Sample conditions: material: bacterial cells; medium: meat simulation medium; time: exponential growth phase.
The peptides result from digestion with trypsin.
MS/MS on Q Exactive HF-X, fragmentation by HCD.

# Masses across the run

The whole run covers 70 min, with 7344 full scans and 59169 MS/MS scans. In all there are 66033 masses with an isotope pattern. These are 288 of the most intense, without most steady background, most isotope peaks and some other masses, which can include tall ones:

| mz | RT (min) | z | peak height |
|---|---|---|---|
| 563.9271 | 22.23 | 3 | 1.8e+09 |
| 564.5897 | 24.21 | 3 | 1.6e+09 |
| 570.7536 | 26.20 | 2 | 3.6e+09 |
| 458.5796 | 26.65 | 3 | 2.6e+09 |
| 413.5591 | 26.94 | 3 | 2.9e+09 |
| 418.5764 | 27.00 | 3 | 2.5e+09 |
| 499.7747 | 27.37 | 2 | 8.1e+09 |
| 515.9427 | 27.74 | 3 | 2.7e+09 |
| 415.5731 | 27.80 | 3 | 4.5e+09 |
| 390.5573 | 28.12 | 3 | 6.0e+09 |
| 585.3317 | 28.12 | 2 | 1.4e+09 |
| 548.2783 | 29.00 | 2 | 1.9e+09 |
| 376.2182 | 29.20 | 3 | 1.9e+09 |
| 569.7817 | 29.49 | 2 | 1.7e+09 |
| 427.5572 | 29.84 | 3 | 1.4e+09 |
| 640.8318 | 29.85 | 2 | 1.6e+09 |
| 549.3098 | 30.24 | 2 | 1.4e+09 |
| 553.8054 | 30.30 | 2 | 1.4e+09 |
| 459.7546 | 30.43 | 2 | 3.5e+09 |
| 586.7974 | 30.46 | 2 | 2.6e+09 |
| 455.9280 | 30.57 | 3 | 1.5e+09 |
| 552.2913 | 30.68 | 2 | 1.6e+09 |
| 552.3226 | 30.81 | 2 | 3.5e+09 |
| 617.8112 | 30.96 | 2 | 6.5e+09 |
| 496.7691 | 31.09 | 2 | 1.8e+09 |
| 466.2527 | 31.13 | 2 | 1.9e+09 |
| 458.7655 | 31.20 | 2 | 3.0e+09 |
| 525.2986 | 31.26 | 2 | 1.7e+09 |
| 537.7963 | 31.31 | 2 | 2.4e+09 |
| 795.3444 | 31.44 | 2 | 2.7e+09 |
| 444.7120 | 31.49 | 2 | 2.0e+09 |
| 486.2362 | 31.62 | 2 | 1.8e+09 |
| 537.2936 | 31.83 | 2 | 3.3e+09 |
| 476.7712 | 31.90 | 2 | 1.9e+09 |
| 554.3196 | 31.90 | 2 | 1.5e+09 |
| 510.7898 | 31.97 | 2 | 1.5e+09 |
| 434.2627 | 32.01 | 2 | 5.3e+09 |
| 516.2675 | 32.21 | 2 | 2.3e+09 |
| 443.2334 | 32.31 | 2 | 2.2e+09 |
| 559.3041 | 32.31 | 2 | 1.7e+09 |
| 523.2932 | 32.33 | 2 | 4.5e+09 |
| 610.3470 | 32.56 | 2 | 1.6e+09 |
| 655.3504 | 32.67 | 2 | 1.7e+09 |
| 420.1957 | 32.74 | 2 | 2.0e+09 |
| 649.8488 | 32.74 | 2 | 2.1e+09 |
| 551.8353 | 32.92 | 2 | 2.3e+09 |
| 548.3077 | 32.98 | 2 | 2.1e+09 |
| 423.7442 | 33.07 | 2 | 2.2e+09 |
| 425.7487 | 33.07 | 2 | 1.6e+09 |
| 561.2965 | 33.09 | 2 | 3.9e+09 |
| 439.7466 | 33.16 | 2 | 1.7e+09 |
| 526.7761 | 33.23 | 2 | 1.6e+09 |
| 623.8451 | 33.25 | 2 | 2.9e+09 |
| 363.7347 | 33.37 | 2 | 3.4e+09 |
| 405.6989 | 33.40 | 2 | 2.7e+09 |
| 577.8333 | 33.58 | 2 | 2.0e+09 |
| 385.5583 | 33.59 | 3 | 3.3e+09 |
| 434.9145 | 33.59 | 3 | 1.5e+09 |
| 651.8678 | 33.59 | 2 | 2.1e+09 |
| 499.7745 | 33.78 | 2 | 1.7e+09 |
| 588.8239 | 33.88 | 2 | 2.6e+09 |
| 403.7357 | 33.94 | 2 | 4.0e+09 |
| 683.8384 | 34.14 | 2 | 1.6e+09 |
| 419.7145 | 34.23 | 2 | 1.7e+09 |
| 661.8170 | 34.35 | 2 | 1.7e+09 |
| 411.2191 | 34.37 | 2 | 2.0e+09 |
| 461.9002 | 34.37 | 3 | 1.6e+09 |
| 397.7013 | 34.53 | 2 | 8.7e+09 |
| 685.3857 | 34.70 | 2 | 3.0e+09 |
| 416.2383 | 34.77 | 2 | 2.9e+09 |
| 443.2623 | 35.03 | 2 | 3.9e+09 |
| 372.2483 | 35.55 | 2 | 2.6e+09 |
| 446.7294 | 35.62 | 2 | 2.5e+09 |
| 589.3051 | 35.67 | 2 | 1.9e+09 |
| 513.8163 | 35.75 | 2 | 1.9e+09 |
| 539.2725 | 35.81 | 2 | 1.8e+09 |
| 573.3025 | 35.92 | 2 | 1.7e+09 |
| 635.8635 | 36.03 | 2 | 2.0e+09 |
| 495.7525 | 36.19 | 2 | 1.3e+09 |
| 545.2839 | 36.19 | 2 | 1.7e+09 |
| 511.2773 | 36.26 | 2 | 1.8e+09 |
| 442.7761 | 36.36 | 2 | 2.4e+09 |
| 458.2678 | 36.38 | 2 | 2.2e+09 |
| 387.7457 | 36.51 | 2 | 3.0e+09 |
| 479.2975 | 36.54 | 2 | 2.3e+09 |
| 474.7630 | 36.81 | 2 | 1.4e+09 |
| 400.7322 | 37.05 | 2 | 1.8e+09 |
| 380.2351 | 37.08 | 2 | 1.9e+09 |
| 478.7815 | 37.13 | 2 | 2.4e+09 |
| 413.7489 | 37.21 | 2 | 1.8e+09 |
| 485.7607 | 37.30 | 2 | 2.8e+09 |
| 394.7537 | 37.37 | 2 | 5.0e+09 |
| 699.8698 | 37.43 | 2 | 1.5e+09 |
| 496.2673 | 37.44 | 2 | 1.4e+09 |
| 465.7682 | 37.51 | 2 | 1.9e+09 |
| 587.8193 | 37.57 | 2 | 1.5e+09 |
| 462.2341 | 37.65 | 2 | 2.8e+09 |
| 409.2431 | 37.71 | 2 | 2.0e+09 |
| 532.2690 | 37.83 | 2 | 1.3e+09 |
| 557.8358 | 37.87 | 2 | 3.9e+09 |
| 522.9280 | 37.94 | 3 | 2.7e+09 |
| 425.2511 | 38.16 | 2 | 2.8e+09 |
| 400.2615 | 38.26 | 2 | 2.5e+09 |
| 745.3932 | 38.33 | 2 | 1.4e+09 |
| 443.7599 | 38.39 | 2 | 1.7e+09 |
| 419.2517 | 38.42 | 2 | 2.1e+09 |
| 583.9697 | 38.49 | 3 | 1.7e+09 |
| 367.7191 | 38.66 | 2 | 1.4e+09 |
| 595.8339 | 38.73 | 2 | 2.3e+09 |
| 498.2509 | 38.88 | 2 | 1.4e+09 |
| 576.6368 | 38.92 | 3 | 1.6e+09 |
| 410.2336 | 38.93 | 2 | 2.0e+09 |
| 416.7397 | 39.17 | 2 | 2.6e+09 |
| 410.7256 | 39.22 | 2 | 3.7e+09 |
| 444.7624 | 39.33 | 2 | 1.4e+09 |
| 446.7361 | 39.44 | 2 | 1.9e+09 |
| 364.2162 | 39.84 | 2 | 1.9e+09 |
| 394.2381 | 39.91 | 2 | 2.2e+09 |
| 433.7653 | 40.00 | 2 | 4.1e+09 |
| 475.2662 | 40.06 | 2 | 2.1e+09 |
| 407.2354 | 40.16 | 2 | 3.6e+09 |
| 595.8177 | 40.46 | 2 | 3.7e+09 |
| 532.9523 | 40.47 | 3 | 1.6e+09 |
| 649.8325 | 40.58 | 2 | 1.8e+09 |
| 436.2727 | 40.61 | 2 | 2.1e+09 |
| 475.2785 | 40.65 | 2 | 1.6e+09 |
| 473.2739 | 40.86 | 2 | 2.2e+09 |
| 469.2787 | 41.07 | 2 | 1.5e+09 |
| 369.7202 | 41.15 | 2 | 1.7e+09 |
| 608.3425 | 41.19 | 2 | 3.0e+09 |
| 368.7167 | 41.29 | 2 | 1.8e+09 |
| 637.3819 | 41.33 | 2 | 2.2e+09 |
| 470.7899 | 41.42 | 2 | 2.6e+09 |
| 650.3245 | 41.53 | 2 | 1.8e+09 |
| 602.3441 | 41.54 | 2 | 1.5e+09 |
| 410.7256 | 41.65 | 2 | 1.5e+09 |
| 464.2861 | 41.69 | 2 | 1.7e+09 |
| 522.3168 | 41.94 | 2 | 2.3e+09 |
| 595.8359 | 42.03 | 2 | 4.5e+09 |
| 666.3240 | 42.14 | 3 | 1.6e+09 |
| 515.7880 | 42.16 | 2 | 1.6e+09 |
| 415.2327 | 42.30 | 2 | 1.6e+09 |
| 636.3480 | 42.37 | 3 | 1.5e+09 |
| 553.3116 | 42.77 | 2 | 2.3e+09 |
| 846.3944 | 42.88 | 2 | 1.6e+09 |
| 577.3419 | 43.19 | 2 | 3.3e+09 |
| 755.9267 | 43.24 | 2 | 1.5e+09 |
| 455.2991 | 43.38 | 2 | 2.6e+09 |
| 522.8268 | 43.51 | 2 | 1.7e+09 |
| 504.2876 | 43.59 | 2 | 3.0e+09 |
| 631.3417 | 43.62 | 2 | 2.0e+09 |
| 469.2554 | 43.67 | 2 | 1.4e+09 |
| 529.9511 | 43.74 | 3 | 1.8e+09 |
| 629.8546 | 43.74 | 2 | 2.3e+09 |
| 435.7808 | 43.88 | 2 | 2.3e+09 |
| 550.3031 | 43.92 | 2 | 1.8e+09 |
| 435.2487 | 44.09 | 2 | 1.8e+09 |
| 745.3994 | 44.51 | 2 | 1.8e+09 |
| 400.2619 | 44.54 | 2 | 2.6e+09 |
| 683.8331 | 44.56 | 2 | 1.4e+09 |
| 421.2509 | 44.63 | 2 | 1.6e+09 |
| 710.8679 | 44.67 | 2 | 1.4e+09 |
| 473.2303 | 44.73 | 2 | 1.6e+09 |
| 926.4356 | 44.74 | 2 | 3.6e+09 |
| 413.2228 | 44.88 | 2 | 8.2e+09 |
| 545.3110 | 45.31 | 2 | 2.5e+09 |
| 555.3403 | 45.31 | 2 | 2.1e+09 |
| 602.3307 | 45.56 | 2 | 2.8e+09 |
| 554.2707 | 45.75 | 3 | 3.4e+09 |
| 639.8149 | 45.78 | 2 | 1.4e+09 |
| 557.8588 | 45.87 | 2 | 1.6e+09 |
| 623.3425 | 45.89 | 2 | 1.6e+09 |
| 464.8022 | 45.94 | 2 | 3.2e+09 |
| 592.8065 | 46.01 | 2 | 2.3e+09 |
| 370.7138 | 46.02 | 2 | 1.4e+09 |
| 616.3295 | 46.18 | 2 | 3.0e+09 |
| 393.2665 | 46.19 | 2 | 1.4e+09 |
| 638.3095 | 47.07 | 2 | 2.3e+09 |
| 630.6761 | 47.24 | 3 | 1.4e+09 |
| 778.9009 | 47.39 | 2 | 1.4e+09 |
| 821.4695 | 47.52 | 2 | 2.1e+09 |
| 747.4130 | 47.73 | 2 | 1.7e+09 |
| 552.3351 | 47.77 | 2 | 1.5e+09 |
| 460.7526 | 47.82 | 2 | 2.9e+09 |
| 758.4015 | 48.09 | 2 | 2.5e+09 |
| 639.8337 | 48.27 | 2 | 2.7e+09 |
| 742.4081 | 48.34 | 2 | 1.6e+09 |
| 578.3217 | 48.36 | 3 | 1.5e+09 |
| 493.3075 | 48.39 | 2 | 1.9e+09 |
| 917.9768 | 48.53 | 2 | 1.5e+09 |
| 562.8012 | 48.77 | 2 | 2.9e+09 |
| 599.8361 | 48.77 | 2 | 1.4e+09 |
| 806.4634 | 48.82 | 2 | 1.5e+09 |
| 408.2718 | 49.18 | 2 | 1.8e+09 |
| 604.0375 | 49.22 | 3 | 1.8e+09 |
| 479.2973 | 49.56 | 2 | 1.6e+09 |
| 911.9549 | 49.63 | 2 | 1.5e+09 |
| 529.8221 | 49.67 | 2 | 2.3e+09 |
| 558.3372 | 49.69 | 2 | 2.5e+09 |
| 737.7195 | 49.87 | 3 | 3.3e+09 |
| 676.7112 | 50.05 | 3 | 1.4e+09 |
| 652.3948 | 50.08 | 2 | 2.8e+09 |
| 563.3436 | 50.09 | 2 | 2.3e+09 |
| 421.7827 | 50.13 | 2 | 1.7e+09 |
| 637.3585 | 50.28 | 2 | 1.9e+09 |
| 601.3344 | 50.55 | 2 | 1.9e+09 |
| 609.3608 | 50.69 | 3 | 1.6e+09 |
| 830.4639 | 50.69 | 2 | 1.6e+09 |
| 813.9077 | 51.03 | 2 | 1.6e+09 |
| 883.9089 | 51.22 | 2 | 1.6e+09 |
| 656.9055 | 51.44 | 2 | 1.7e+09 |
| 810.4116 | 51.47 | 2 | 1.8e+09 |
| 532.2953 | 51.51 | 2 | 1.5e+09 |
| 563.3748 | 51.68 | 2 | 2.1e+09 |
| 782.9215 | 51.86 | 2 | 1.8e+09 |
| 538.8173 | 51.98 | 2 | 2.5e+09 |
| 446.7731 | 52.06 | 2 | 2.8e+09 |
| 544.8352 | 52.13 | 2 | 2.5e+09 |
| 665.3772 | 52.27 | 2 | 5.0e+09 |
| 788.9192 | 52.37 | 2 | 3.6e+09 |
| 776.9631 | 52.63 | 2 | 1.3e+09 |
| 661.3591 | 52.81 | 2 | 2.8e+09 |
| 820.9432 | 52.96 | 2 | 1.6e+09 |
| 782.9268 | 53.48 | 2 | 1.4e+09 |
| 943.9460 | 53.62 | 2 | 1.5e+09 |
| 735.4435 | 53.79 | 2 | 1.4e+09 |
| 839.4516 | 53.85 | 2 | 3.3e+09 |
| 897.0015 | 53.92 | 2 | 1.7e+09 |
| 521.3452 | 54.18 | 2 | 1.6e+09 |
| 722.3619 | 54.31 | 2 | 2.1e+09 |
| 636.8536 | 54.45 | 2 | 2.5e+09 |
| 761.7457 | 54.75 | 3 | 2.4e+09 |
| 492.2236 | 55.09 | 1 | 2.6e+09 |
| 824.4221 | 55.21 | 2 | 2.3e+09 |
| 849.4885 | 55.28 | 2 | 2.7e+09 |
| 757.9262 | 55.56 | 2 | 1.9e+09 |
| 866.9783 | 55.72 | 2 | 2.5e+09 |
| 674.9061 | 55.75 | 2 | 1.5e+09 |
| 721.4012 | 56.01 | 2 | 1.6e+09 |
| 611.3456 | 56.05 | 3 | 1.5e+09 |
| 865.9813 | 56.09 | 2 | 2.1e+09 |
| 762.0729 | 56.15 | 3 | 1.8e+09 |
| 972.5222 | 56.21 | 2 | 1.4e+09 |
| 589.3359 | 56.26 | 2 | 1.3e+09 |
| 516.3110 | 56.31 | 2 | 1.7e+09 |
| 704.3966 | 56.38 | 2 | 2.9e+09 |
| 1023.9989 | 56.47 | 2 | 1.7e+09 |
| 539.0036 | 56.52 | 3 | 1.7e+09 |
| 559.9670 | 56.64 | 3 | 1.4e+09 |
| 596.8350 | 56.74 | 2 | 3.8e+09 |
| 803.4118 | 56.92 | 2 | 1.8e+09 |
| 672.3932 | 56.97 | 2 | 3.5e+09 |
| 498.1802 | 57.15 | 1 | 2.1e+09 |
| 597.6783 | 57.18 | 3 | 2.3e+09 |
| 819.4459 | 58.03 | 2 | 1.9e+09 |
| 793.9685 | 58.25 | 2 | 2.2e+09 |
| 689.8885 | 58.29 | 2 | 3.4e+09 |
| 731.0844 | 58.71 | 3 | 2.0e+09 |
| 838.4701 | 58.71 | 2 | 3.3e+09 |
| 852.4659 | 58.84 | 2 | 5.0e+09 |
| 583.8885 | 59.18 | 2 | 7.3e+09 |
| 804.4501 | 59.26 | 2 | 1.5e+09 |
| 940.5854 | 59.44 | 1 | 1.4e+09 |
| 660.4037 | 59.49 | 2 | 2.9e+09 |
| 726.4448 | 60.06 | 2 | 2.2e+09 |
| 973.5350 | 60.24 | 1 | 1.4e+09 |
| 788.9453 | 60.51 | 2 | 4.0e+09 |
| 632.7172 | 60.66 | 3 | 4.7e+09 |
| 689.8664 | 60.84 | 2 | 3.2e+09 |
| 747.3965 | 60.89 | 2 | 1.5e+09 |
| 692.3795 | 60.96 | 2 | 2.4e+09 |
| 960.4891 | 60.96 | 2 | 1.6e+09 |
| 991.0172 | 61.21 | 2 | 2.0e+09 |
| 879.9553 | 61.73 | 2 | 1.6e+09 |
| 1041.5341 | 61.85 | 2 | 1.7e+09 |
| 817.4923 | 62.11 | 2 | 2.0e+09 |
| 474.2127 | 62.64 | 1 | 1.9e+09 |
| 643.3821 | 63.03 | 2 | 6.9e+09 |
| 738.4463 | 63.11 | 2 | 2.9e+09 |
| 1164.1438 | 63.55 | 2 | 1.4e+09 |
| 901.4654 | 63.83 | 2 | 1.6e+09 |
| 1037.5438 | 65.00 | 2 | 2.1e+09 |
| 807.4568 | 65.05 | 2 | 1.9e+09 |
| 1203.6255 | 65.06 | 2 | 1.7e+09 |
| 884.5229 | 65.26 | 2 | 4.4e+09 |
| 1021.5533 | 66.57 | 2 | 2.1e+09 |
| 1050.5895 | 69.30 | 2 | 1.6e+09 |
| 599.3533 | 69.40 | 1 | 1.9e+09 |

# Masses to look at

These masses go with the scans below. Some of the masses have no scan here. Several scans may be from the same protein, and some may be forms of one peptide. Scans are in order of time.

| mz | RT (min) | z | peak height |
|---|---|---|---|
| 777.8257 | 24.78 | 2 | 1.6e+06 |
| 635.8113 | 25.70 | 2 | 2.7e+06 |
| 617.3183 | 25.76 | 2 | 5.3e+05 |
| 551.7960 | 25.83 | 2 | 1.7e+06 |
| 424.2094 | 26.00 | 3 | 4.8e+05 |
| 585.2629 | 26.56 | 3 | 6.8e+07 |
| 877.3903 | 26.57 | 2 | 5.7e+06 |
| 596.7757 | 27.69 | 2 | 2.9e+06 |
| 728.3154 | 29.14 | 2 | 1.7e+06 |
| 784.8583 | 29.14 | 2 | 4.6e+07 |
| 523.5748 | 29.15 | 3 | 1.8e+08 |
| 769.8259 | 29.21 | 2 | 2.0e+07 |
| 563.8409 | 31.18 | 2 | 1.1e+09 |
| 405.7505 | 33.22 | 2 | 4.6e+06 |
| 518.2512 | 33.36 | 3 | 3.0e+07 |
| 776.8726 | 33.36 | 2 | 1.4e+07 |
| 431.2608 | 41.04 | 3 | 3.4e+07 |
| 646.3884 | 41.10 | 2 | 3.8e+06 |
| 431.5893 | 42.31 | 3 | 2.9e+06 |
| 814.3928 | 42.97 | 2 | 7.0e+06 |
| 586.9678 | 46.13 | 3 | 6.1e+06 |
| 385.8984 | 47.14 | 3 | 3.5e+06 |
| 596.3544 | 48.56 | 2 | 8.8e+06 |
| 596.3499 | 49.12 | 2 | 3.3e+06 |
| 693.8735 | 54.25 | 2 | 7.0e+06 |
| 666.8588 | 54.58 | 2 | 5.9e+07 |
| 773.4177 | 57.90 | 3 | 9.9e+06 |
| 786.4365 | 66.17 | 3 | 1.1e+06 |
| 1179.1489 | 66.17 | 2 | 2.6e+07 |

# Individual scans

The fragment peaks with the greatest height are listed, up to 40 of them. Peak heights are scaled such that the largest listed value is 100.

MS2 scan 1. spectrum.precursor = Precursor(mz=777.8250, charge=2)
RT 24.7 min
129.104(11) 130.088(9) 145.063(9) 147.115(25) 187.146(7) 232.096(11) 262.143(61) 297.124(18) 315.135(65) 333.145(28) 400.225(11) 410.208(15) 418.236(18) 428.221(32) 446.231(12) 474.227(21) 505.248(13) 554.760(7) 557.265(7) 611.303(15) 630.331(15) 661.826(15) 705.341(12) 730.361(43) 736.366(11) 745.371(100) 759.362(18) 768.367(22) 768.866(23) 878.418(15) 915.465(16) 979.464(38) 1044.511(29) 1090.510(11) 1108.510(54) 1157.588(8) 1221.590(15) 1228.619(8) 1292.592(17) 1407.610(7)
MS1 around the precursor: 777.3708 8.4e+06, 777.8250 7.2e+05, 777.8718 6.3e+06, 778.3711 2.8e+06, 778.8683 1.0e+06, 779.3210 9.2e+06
Best match: TPQC(cam)QSC(cam)GMPM(ox)NK (0.55)
Labelled peaks: 130.088 [y1-NH3] | 147.115 [y1] | 505.248 [y4]

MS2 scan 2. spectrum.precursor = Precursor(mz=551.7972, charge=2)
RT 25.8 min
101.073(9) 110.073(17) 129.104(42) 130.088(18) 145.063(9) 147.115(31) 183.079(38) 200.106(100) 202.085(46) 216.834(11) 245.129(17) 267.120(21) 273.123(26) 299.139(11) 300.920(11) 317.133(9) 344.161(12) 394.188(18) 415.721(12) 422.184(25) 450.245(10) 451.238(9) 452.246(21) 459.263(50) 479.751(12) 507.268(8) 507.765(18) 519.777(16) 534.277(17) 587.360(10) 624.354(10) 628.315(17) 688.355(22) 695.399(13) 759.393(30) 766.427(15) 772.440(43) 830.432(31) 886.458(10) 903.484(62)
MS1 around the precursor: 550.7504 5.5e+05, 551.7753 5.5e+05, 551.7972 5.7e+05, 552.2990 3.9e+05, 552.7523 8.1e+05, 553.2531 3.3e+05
Best match: AQMGQKPSQK (0.99)
Labelled peaks: 101.073 [imm Q] | 129.104 [y1-H2O] | 130.088 [y1-NH3] | 147.115 [y1] | 183.079 [b2-NH3] | 200.106 [b2] | 317.133 [int QMG] | 452.246 [y8++] | 459.263 [y4] | 507.268 [y9-H2O++] | 507.765 [y9-NH3++] | 587.360 [y5] | 772.440 [y7] | 886.458 [y8-NH3] | 903.484 [y8]

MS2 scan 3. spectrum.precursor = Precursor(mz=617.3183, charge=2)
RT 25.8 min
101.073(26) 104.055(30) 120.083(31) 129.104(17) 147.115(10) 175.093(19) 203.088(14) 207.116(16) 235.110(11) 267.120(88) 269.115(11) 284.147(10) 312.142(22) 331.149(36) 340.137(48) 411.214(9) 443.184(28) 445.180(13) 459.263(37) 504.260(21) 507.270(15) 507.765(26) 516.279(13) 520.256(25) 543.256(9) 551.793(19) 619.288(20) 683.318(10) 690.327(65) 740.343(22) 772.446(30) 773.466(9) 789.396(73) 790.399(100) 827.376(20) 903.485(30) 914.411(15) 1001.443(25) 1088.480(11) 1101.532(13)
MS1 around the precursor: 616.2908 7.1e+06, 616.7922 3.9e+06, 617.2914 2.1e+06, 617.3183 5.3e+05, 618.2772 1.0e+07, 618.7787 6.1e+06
Against scan 2, the neutral mass is about 131.04 Da heavier. Recurring here: that scan's y1, y4, y7 and y8. Moved by the same mass: that scan's b2 to 331.149 (b3 here).
Best match: MAQMGQKPSQK (0.99)
Labelled peaks: 101.073 [imm Q] | 104.055 [imm M] | 129.104 [y1-H2O] | 147.115 [y1] | 175.093 [a2] | 203.088 [b2] | 331.149 [b3] | 459.263 [y4] | 507.270 [y9-H2O++] | 507.765 [y9-NH3++] | 516.279 [y9++] | 551.793 [y10++] | 772.446 [y7] | 903.485 [y8]

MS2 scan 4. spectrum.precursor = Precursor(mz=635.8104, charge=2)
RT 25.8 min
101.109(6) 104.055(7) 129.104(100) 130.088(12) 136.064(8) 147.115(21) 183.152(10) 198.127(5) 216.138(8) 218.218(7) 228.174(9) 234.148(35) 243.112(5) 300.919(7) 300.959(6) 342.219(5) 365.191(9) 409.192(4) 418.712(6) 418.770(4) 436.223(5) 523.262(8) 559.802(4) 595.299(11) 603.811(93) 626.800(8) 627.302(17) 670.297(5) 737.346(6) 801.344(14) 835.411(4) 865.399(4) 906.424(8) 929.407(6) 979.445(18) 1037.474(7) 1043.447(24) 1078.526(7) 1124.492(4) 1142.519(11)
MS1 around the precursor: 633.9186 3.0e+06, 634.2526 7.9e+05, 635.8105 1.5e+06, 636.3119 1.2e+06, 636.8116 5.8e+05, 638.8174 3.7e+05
Best match: KVNQMM(ox)SAMSK (0.90); else KVNQM(ox)MSAMSK (0.10)
The fragments leave the site open.
Labelled peaks (best match): 101.109 [a1] | 104.055 [imm M] | 129.104 [y1-H2O] | 130.088 [y1-NH3] | 147.115 [y1] | 216.138 [y2-H2O] | 228.174 [b2] | 234.148 [y2] | 243.112 [int NQ] | 342.219 [b3] | 365.191 [y3] | 409.192 [b7-H2O++] | 523.262 [y5] | 603.811 [prec-CH4SO++] | 626.800 [prec-H2O++] | 627.302 [prec-NH3++] | 670.297 [y6] | 737.346 [y7-CH4SO] | 801.344 [y7] | 865.399 [y8-CH4SO] | 906.424 [b8] | 929.407 [y8] | 979.445 [y9-CH4SO] | 1037.474 [b9] | 1043.447 [y9] | 1142.519 [y10]

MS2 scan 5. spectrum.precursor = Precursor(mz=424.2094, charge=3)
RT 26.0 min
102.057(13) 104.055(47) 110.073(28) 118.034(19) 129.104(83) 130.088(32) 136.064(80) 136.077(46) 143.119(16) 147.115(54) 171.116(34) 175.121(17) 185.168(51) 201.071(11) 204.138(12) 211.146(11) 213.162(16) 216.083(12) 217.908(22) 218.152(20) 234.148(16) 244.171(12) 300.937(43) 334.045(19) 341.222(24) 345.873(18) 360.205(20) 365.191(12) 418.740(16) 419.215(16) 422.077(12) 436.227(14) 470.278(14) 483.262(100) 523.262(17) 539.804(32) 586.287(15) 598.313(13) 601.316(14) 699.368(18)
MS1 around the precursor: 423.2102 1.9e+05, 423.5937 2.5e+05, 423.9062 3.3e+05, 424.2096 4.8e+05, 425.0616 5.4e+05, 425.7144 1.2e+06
Same neutral mass as scan 4, in a different charge state and at about the same time. Shared peaks include that scan's y1, y2, y3 and y5.
Best match: KVNQMM(ox)SAMSK (0.85); else KVNQM(ox)MSAMSK (0.10)
The fragments leave the site open.
Labelled peaks (best match): 104.055 [imm M] | 129.104 [y1-H2O] | 130.088 [y1-NH3] | 147.115 [y1] | 211.146 [b2-NH3] | 234.148 [y2] | 365.191 [y3] | 436.227 [y4] | 470.278 [b4] | 523.262 [y5] | 601.316 [b5]

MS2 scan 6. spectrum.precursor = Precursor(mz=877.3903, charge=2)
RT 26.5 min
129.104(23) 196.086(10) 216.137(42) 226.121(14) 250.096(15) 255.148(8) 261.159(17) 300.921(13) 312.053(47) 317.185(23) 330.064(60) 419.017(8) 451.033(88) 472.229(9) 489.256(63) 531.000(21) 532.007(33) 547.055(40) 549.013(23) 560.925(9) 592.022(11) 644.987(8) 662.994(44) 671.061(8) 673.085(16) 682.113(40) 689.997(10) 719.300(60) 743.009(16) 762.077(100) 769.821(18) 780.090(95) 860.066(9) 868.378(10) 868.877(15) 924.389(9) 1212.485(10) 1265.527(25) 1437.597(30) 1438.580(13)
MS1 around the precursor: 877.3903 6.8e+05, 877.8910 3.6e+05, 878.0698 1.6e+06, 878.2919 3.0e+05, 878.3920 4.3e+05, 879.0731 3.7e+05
Best match: SKTPQC(cam)QSC(cam)GMPMNK (0.90)
Labelled peaks: 129.104 [y1-H2O] | 216.137 [b2] | 261.159 [y2] | 317.185 [b3] | 472.229 [y4-NH3] | 489.256 [y4] | 719.300 [y12++] | 769.821 [y13++] | 868.378 [prec-H2O++] | 868.877 [prec-NH3++] | 924.389 [y8] | 1212.485 [y10] | 1265.527 [b11] | 1437.597 [y12]

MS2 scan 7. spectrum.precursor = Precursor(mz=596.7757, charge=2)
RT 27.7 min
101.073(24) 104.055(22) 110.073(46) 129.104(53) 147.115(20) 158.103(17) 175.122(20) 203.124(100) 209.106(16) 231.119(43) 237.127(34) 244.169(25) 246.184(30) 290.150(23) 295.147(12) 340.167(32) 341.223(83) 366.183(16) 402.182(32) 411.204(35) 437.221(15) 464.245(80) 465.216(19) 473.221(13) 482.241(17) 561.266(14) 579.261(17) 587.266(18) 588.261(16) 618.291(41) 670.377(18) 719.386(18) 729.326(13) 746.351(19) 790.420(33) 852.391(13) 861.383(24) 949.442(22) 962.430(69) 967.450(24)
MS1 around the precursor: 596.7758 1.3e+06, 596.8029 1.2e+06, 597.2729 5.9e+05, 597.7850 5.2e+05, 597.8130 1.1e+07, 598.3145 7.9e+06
Best match: MVTDQGGVDDR (0.99)
Labelled peaks: 101.073 [imm Q] | 104.055 [imm M] | 175.122 [y1] | 203.124 [a2] | 231.119 [b2] | 290.150 [y2] | 561.266 [y5] | 588.261 [prec-NH3++] | 618.291 [y6] | 729.326 [y7-NH3] | 746.351 [y7] | 861.383 [y8] | 962.430 [y9]

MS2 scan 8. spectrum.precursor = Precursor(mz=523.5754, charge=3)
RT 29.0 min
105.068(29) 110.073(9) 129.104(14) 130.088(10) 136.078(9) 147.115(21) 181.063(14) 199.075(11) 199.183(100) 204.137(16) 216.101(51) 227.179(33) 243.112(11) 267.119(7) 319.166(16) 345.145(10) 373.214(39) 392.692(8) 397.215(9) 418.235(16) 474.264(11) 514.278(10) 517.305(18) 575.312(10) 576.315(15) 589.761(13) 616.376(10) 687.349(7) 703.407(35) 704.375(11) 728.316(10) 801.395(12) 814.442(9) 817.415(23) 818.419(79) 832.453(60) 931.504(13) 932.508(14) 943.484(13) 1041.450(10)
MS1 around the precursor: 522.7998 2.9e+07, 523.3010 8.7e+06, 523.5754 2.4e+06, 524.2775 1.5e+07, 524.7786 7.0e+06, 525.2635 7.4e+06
Best match: INYHYEESEQEK (0.90)
Labelled peaks: 110.073 [imm H] | 130.088 [y1-NH3] | 136.078 [imm Y] | 147.115 [y1] | 589.761 [y9++] | 728.316 [y11++] | 1041.450 [y8]

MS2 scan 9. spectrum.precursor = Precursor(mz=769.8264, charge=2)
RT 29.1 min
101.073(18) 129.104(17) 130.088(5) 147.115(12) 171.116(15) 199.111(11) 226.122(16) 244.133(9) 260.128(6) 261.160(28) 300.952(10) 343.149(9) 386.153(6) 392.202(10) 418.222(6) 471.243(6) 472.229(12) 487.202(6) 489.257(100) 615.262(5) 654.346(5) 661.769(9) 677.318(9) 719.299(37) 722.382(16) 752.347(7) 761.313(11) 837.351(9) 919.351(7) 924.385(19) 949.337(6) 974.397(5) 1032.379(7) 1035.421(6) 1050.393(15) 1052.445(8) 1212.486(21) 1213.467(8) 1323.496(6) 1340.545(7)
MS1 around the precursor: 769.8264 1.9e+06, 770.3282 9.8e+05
Relative to scan 6, the neutral mass is about 215.13 Da lighter. Recurring here: scan 6's y2, y4, y8, y10 and y12++. Moved by the same mass: scan 6's b11 to 1050.393 (b9 here).
Best match: TPQC(cam)QSC(cam)GMPMNK (0.99)
Labelled peaks: 101.073 [imm Q] | 129.104 [y1-H2O] | 130.088 [y1-NH3] | 147.115 [y1] | 171.116 [a2] | 199.111 [b2] | 226.122 [int PQ] | 244.133 [y2-NH3] | 261.160 [y2] | 343.149 [int PMN] | 386.153 [int PQC(cam)] | 392.202 [y3] | 471.243 [y4-H2O] | 472.229 [y4-NH3] | 487.202 [b4] | 489.257 [y4] | 615.262 [b5] | 661.769 [y11-H2O++] | 677.318 [y6] | 719.299 [y12++] | 761.313 [prec-NH3++] | 837.351 [y7] | 919.351 [b8] | 924.385 [y8] | 1032.379 [b9-H2O] | 1035.421 [y9-NH3] | 1050.393 [b9] | 1052.445 [y9] | 1212.486 [y10] | 1323.496 [y11-NH3] | 1340.545 [y11]

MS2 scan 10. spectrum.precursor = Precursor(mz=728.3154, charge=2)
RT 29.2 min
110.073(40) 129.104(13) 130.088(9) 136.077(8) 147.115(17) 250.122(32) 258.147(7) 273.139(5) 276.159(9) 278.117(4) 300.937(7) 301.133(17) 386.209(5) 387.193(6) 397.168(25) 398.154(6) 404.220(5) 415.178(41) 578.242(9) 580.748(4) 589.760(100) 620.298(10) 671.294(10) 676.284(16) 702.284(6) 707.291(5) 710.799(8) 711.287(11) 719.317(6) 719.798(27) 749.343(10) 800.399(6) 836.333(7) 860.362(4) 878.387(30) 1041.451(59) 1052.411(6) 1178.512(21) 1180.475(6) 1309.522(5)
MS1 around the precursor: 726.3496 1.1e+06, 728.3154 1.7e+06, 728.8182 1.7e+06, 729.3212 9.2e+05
Compared with scan 8, the neutral mass is about 113.09 Da lighter. The two peak together, so the shorter may have broken off the longer in the ion source. Recurring here: that scan's y1, y8 and y9++.
Best match: NYHYEESEQEK (0.99)
Labelled peaks: 110.073 [imm H] | 129.104 [y1-H2O] | 130.088 [y1-NH3] | 136.077 [imm Y] | 147.115 [y1] | 250.122 [a2] | 258.147 [y2-H2O] | 273.139 [int YH-CO] | 276.159 [y2] | 278.117 [b2] | 301.133 [int YH] | 386.209 [y3-H2O] | 387.193 [y3-NH3] | 397.168 [b3-H2O] | 398.154 [b3-NH3] | 404.220 [y3] | 415.178 [b3] | 578.242 [b4] | 589.760 [y9++] | 620.298 [y5] | 671.294 [y10++] | 707.291 [b5] | 719.798 [prec-NH3++] | 749.343 [y6] | 836.333 [b6] | 878.387 [y7] | 1041.451 [y8] | 1052.411 [b8] | 1178.512 [y9] | 1180.475 [b9] | 1309.522 [b10]

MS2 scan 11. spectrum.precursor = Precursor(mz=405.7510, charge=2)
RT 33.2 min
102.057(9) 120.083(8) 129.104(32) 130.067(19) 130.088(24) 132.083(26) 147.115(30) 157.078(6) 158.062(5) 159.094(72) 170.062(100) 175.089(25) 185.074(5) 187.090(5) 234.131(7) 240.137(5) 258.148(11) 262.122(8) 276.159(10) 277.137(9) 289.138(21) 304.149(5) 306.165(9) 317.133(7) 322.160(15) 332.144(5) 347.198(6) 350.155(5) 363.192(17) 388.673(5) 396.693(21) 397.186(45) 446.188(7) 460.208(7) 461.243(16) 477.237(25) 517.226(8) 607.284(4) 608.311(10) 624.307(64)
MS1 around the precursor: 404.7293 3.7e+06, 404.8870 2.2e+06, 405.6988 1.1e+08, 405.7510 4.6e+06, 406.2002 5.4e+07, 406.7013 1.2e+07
Best match: (pyro)-QPVSLKR (0.60)
Labelled peaks: -

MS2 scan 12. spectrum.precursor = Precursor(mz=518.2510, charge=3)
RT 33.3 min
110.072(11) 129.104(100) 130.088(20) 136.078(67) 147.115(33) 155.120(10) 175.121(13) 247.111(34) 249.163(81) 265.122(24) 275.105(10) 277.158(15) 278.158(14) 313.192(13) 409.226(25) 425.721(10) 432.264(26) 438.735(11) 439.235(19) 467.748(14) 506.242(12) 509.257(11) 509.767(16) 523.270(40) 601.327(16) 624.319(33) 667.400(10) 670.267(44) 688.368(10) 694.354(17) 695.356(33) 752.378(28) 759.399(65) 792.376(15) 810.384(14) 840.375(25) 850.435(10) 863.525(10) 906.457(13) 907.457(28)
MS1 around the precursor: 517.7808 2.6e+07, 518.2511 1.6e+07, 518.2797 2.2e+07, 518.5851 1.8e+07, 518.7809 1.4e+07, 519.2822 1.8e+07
Best match: EYGSHNLGATNSFR (0.90)
Labelled peaks: 110.072 [imm H] | 136.078 [imm Y] | 175.121 [y1] | 265.122 [a2] | 275.105 [b2-H2O] | 409.226 [y3] | 506.242 [y4-NH3] | 523.270 [y4] | 624.319 [y5] | 670.267 [b6-H2O] | 695.356 [y6] | 752.378 [y7] | 840.375 [b8-H2O]

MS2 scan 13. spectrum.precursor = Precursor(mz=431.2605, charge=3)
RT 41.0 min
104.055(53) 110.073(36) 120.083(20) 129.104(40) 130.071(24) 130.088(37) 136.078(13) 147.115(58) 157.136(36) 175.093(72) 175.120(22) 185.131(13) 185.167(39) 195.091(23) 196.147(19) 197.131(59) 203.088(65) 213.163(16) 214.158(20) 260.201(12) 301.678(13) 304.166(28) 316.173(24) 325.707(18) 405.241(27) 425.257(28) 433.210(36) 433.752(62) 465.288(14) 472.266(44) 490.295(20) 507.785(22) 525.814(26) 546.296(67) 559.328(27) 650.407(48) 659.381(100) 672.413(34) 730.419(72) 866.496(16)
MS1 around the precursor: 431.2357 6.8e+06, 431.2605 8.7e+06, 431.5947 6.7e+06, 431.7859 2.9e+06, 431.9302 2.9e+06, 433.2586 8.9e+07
Best match: QLAIGHINNALK (0.99)
Labelled peaks: 110.073 [imm H] | 129.104 [y1-H2O] | 130.088 [y1-NH3] | 147.115 [y1] | 214.158 [a2] | 260.201 [y2] | 301.678 [b6-H2O++] | 405.241 [y7++] | 425.257 [prec-H2O+++] | 433.752 [y8++] | 465.288 [b5-H2O] | 472.266 [b9-H2O++] | 490.295 [y9++] | 507.785 [b10-H2O++] | 525.814 [y10++] | 559.328 [y5] | 672.413 [y6] | 866.496 [y8]

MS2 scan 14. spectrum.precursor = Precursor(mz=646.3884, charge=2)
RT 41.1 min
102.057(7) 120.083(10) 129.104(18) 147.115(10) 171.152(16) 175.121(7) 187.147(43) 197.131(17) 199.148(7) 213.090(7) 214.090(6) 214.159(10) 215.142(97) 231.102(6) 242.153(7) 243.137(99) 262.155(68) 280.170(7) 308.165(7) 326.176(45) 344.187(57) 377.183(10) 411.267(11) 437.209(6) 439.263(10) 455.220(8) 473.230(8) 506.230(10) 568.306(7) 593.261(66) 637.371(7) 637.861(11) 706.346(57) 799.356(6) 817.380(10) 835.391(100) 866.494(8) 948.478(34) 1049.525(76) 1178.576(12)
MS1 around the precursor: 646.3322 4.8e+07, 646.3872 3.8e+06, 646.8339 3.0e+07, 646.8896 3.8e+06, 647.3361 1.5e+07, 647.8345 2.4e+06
Best match: QLAIGHINNALK (0.90)
Labelled peaks: 147.115 [y1] | 214.159 [a2] | 242.153 [b2] | 637.371 [prec-H2O++] | 637.861 [prec-NH3++] | 866.494 [y8]

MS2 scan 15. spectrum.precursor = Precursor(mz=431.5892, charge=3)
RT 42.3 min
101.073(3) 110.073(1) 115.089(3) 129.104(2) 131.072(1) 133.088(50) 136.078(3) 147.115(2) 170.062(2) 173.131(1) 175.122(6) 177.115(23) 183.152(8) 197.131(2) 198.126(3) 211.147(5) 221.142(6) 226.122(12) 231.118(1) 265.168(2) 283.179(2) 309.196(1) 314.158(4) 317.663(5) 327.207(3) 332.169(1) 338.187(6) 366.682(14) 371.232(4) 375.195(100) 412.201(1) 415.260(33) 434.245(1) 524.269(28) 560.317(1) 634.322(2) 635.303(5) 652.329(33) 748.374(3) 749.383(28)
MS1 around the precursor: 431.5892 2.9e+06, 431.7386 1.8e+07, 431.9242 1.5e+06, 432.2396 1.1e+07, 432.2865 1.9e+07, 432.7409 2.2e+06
Best match: unassigned

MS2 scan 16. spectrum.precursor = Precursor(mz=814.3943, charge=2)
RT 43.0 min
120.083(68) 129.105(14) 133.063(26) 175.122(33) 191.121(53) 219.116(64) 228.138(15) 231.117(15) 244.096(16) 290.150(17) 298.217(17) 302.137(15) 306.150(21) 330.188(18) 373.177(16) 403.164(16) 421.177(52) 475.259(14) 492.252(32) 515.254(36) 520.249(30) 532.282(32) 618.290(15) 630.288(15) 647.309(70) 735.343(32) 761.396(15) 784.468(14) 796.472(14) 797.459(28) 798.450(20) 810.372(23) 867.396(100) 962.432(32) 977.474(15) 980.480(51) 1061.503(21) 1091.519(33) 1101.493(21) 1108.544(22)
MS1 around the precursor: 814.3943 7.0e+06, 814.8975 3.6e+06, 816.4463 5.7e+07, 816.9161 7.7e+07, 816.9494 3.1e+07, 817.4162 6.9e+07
Best match: FTVAM(ox)VTDQGGVDDR selected as M+1 (0.75)
Labelled peaks: 120.083 [imm F] | 175.122 [y1] | 231.117 [b2-H2O] | 290.150 [y2] | 330.188 [b3-H2O] | 618.290 [y6] | 962.432 [y9] | 1061.503 [y10]

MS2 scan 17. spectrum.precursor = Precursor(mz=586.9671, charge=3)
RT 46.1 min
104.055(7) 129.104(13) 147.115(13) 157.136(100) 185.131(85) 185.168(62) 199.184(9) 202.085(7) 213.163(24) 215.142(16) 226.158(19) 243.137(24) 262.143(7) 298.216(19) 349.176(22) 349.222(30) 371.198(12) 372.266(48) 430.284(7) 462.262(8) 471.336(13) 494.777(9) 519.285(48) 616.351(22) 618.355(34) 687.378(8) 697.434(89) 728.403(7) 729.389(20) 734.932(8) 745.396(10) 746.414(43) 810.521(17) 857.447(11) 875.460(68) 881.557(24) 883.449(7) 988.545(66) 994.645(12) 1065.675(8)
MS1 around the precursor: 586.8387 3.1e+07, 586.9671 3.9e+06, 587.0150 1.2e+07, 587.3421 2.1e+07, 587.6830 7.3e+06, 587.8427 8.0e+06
Best match: TNHVGFIGGMEGEVVGR (0.90)
Labelled peaks: 104.055 [imm M] | 430.284 [y4] | 616.351 [y6] | 745.396 [y7] | 883.449 [b9]

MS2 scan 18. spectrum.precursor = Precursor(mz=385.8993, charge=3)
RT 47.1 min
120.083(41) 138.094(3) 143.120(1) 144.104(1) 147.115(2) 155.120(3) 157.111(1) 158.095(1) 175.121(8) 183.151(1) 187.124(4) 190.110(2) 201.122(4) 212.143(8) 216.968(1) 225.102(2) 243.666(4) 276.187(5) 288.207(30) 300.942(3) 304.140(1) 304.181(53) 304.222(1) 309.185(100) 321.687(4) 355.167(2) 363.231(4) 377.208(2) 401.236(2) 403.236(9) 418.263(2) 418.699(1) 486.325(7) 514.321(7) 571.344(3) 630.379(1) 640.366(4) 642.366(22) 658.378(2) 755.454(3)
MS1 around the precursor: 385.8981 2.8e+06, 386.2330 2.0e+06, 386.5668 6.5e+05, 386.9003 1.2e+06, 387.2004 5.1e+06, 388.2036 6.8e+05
Best match: unassigned

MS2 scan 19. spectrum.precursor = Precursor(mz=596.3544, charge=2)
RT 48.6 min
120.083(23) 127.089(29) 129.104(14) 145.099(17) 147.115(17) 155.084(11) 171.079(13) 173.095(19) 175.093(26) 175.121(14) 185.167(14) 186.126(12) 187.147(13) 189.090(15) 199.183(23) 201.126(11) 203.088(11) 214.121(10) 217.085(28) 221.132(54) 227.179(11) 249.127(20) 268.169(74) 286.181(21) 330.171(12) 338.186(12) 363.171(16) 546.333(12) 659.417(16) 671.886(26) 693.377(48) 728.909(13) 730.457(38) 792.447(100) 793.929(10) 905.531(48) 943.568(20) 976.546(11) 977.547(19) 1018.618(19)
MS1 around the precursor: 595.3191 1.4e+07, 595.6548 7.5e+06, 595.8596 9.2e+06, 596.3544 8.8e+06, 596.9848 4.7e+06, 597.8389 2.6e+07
Best match: TFNVALASQIK (0.90)
Labelled peaks: 120.083 [imm F] | 129.104 [y1-H2O] | 147.115 [y1] | 221.132 [a2] | 249.127 [b2] | 363.171 [b3] | 546.333 [y5] | 659.417 [y6] | 730.457 [y7] | 943.568 [y9]
Looks chimeric with: ATLIVNQLYR, charge 2, m/z 595.86; its peaks: 173.095 [b2] | 175.121 [y1] | 286.181 [b3] | 338.186 [y2] | 693.377 [y5] | 792.447 [y6] | 905.531 [y7] | 1018.618 [y8]

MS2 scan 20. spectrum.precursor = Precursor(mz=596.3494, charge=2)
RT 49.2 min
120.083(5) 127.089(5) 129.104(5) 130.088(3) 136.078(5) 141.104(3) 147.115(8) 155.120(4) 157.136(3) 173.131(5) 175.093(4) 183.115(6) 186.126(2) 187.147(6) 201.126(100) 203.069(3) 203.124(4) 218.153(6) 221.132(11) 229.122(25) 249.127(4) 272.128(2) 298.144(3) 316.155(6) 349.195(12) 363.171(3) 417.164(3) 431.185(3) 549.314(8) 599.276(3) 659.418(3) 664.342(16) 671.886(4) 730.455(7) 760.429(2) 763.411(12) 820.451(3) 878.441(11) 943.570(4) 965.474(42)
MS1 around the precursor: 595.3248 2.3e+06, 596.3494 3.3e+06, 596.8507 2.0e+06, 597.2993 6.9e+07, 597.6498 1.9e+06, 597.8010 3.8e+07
The same precursor as scan 19. Recurring here: scan 19's b2, b3, y1, y6, y7 and y9.
Best match: TFNVALASQIK (0.90)
Labelled peaks: 120.083 [imm F] | 129.104 [y1-H2O] | 130.088 [y1-NH3] | 147.115 [y1] | 221.132 [a2] | 249.127 [b2] | 363.171 [b3] | 659.418 [y6] | 730.455 [y7] | 943.570 [y9]
Looks chimeric with: DLSDVDSIMAK, charge 2, m/z 597.30; its peaks: 218.153 [y2] | 229.122 [b2] | 316.155 [b3] | 349.195 [y3] | 431.185 [b4] | 549.314 [y5] | 664.342 [y6] | 763.411 [y7] | 878.441 [y8] | 965.474 [y9]

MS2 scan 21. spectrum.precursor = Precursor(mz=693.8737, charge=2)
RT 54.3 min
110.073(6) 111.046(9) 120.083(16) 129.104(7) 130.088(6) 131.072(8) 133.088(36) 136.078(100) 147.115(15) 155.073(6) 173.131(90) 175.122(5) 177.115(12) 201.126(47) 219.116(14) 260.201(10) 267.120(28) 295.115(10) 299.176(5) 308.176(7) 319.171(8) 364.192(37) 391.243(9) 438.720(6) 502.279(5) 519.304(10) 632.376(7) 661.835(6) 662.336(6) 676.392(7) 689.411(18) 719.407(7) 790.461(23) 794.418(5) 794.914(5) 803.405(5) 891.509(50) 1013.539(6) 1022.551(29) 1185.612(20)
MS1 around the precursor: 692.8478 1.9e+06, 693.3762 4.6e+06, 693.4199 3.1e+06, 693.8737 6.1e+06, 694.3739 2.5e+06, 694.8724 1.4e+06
Best match: SLYMTTGIQMLK selected as M+1 (0.99)
Labelled peaks: 129.104 [y1-H2O] | 130.088 [y1-NH3] | 136.078 [imm Y] | 147.115 [y1] | 173.131 [a2] | 201.126 [b2] | 260.201 [y2] | 267.120 [int YM-CO] | 295.115 [int YM] | 299.176 [int GIQ] | 364.192 [b3] | 391.243 [y3] | 502.279 [y4-NH3] | 519.304 [y4] | 689.411 [y6] | 790.461 [y7] | 891.509 [y8] | 1022.551 [y9] | 1185.612 [y10]

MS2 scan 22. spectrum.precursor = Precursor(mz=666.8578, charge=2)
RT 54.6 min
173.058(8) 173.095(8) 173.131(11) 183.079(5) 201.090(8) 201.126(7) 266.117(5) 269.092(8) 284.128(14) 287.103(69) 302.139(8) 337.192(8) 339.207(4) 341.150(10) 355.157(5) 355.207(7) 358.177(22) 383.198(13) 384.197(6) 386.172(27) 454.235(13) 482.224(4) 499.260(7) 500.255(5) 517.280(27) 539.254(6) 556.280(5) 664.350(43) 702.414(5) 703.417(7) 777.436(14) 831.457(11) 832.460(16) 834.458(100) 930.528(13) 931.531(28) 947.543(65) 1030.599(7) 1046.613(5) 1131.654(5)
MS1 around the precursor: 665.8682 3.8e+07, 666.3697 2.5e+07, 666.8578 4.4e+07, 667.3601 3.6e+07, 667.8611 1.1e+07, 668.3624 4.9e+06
Best match: DGNVLGIFPSGTR (0.99)
Labelled peaks: 173.058 [b2] | 269.092 [b3-H2O] | 287.103 [b3] | 358.177 [a4] | 386.172 [b4] | 499.260 [b5] | 500.255 [y5-NH3] | 517.280 [y5] | 539.254 [b6-NH3] | 556.280 [b6] | 664.350 [y6] | 777.436 [y7] | 834.458 [y8] | 947.543 [y9] | 1046.613 [y10]

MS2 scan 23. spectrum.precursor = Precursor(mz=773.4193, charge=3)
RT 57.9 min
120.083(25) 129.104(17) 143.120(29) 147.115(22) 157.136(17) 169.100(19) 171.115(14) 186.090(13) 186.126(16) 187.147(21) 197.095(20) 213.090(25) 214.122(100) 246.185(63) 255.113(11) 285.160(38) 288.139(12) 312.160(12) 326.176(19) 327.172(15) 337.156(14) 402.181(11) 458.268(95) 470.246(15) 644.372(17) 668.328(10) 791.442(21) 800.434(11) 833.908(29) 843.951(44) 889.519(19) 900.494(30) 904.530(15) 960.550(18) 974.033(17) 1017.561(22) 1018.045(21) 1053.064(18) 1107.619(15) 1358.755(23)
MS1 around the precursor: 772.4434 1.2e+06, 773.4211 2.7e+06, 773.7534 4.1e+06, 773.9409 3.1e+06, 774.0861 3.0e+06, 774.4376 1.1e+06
Best match: VNASFISTNETHLLFSVPDVK (0.99)
Labelled peaks: 120.083 [imm F] | 129.104 [y1-H2O] | 147.115 [y1] | 186.090 [int NA] | 186.126 [a2] | 197.095 [b2-NH3] | 213.090 [int PD] | 214.122 [b2] | 246.185 [y2] | 285.160 [b3] | 312.160 [int VPD] | 458.268 [y4] | 644.372 [y6] | 791.442 [y7] | 800.434 [y14++] | 843.951 [y15++] | 900.494 [y16++] | 904.530 [y8] | 974.033 [y17++] | 1053.064 [y19++]

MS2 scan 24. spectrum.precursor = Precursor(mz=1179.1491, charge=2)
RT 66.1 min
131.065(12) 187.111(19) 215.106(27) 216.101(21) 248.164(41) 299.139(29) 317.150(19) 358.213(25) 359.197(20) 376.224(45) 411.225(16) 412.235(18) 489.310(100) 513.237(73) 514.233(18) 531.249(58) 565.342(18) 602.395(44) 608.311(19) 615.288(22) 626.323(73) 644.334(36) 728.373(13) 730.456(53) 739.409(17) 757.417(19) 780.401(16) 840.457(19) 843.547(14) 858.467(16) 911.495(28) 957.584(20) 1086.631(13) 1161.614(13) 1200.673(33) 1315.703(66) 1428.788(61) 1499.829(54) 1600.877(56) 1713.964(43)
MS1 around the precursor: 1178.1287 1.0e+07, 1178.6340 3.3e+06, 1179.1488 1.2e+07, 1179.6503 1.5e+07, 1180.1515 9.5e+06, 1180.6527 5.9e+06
Best match: DVSQTILTALDNENIQILQTK (0.99)
Labelled peaks: 187.111 [a2] | 215.106 [b2] | 216.101 [int SQ] | 248.164 [y2] | 299.139 [int SQT-H2O] | 317.150 [int SQT] | 358.213 [y3-H2O] | 359.197 [y3-NH3] | 376.224 [y3] | 489.310 [y4] | 513.237 [b5-H2O] | 531.249 [b5] | 602.395 [y5] | 626.323 [b6-H2O] | 644.334 [b6] | 730.456 [y6] | 739.409 [b7-H2O] | 757.417 [b7] | 840.457 [b8-H2O] | 843.547 [y7] | 858.467 [b8] | 911.495 [b9-H2O] | 957.584 [y8] | 1086.631 [y9] | 1200.673 [y10] | 1315.703 [y11] | 1428.788 [y12] | 1499.829 [y13] | 1600.877 [y14] | 1713.964 [y15]

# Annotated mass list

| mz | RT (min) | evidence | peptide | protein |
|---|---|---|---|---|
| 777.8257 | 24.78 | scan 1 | TPQC(cam)QSC(cam)GMPM(ox)NK (uncertain) | Putative zinc ribbon domain-containing protein (A0A1D2L4Q4), if the peptide is right |
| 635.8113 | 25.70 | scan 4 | KVNQMM(ox)SAMSK (site uncertain) | UPF0154 protein CNY62_12735 (A0A1D2KTL0) |
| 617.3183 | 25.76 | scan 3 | MAQMGQKPSQK | UPF0154 protein CNY62_12735 (A0A1D2KTL0) |
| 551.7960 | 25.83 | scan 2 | AQMGQKPSQK | UPF0154 protein CNY62_12735 (A0A1D2KTL0) |
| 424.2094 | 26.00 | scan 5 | KVNQMM(ox)SAMSK (site uncertain) | UPF0154 protein CNY62_12735 (A0A1D2KTL0) |
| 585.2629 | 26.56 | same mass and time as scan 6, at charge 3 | SKTPQC(cam)QSC(cam)GMPMNK | Putative zinc ribbon domain-containing protein (A0A1D2L4Q4) |
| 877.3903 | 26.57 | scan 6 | SKTPQC(cam)QSC(cam)GMPMNK | Putative zinc ribbon domain-containing protein (A0A1D2L4Q4) |
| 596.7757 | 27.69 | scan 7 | MVTDQGGVDDR | nupN |
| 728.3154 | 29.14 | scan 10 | NYHYEESEQEK | Uncharacterized protein (A0A1D2LZ16) |
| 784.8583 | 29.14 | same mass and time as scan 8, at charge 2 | INYHYEESEQEK | Uncharacterized protein (A0A1D2LZ16) |
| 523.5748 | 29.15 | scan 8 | INYHYEESEQEK | Uncharacterized protein (A0A1D2LZ16) |
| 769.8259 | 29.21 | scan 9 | TPQC(cam)QSC(cam)GMPMNK | Putative zinc ribbon domain-containing protein (A0A1D2L4Q4) |
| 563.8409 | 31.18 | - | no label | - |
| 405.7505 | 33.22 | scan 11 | (pyro)-QPVSLKR (uncertain) | Uncharacterized protein (A0A1D2LZ16), if the peptide is right |
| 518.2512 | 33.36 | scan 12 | EYGSHNLGATNSFR | plsY |
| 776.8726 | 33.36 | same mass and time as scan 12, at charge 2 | EYGSHNLGATNSFR | plsY |
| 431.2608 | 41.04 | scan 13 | QLAIGHINNALK | Aspartokinase (A0A1D2LWU8) |
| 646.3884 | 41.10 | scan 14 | QLAIGHINNALK | Aspartokinase (A0A1D2LWU8) |
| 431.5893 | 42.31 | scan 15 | no label | - |
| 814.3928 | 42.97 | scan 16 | FTVAM(ox)VTDQGGVDDR selected as M+1 (uncertain) | nupN, if the peptide is right |
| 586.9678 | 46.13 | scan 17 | TNHVGFIGGMEGEVVGR | nupN |
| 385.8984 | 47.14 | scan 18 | no label | - |
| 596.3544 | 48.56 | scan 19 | TFNVALASQIK | nupN |
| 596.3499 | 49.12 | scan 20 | TFNVALASQIK | nupN |
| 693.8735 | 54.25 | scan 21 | SLYMTTGIQMLK selected as M+1 | Uncharacterized conserved protein (A0A2X0QHS7) |
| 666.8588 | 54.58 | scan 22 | DGNVLGIFPSGTR | plsC |
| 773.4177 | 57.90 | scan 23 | VNASFISTNETHLLFSVPDVK | Aspartokinase (A0A1D2LWU8) |
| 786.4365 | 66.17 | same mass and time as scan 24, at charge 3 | DVSQTILTALDNENIQILQTK | Aspartokinase (A0A1D2LWU8) |
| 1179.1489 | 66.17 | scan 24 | DVSQTILTALDNENIQILQTK | Aspartokinase (A0A1D2LWU8) |

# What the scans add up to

- Scans 2, 3, 4 and 5: 3 peptides of UPF0154 protein CNY62_12735 (CNY62_12735, A0A1D2KTL0). These scans cover residues 48-69 of its 86 residues.
- Scans 6 and 9: 2 peptides of Putative zinc ribbon domain-containing protein (BTBSAS_50074, A0A1D2L4Q4). These scans cover residues 2-16 of its 89 residues. Scan 1 may belong here too.
- Scans 7, 17, 19 and 20: 3 peptides of BMP family ABC transporter substrate-binding protein (nupN, A0A1D2KQK5). These scans cover residues 43-53, 165-181 and 276-286 of its 354 residues. Scan 16 may belong here too.
- Scans 8 and 10: 2 peptides of Uncharacterized protein (CNY62_04005, A0A1D2LZ16). These scans cover residues 27-38 of its 156 residues. Scan 11 may belong here too.
- Scans 13, 14, 23 and 24: 3 peptides of Aspartokinase (CNY62_12435, A0A1D2LWU8). These scans cover residues 20-31, 298-318 and 354-374 of its 404 residues.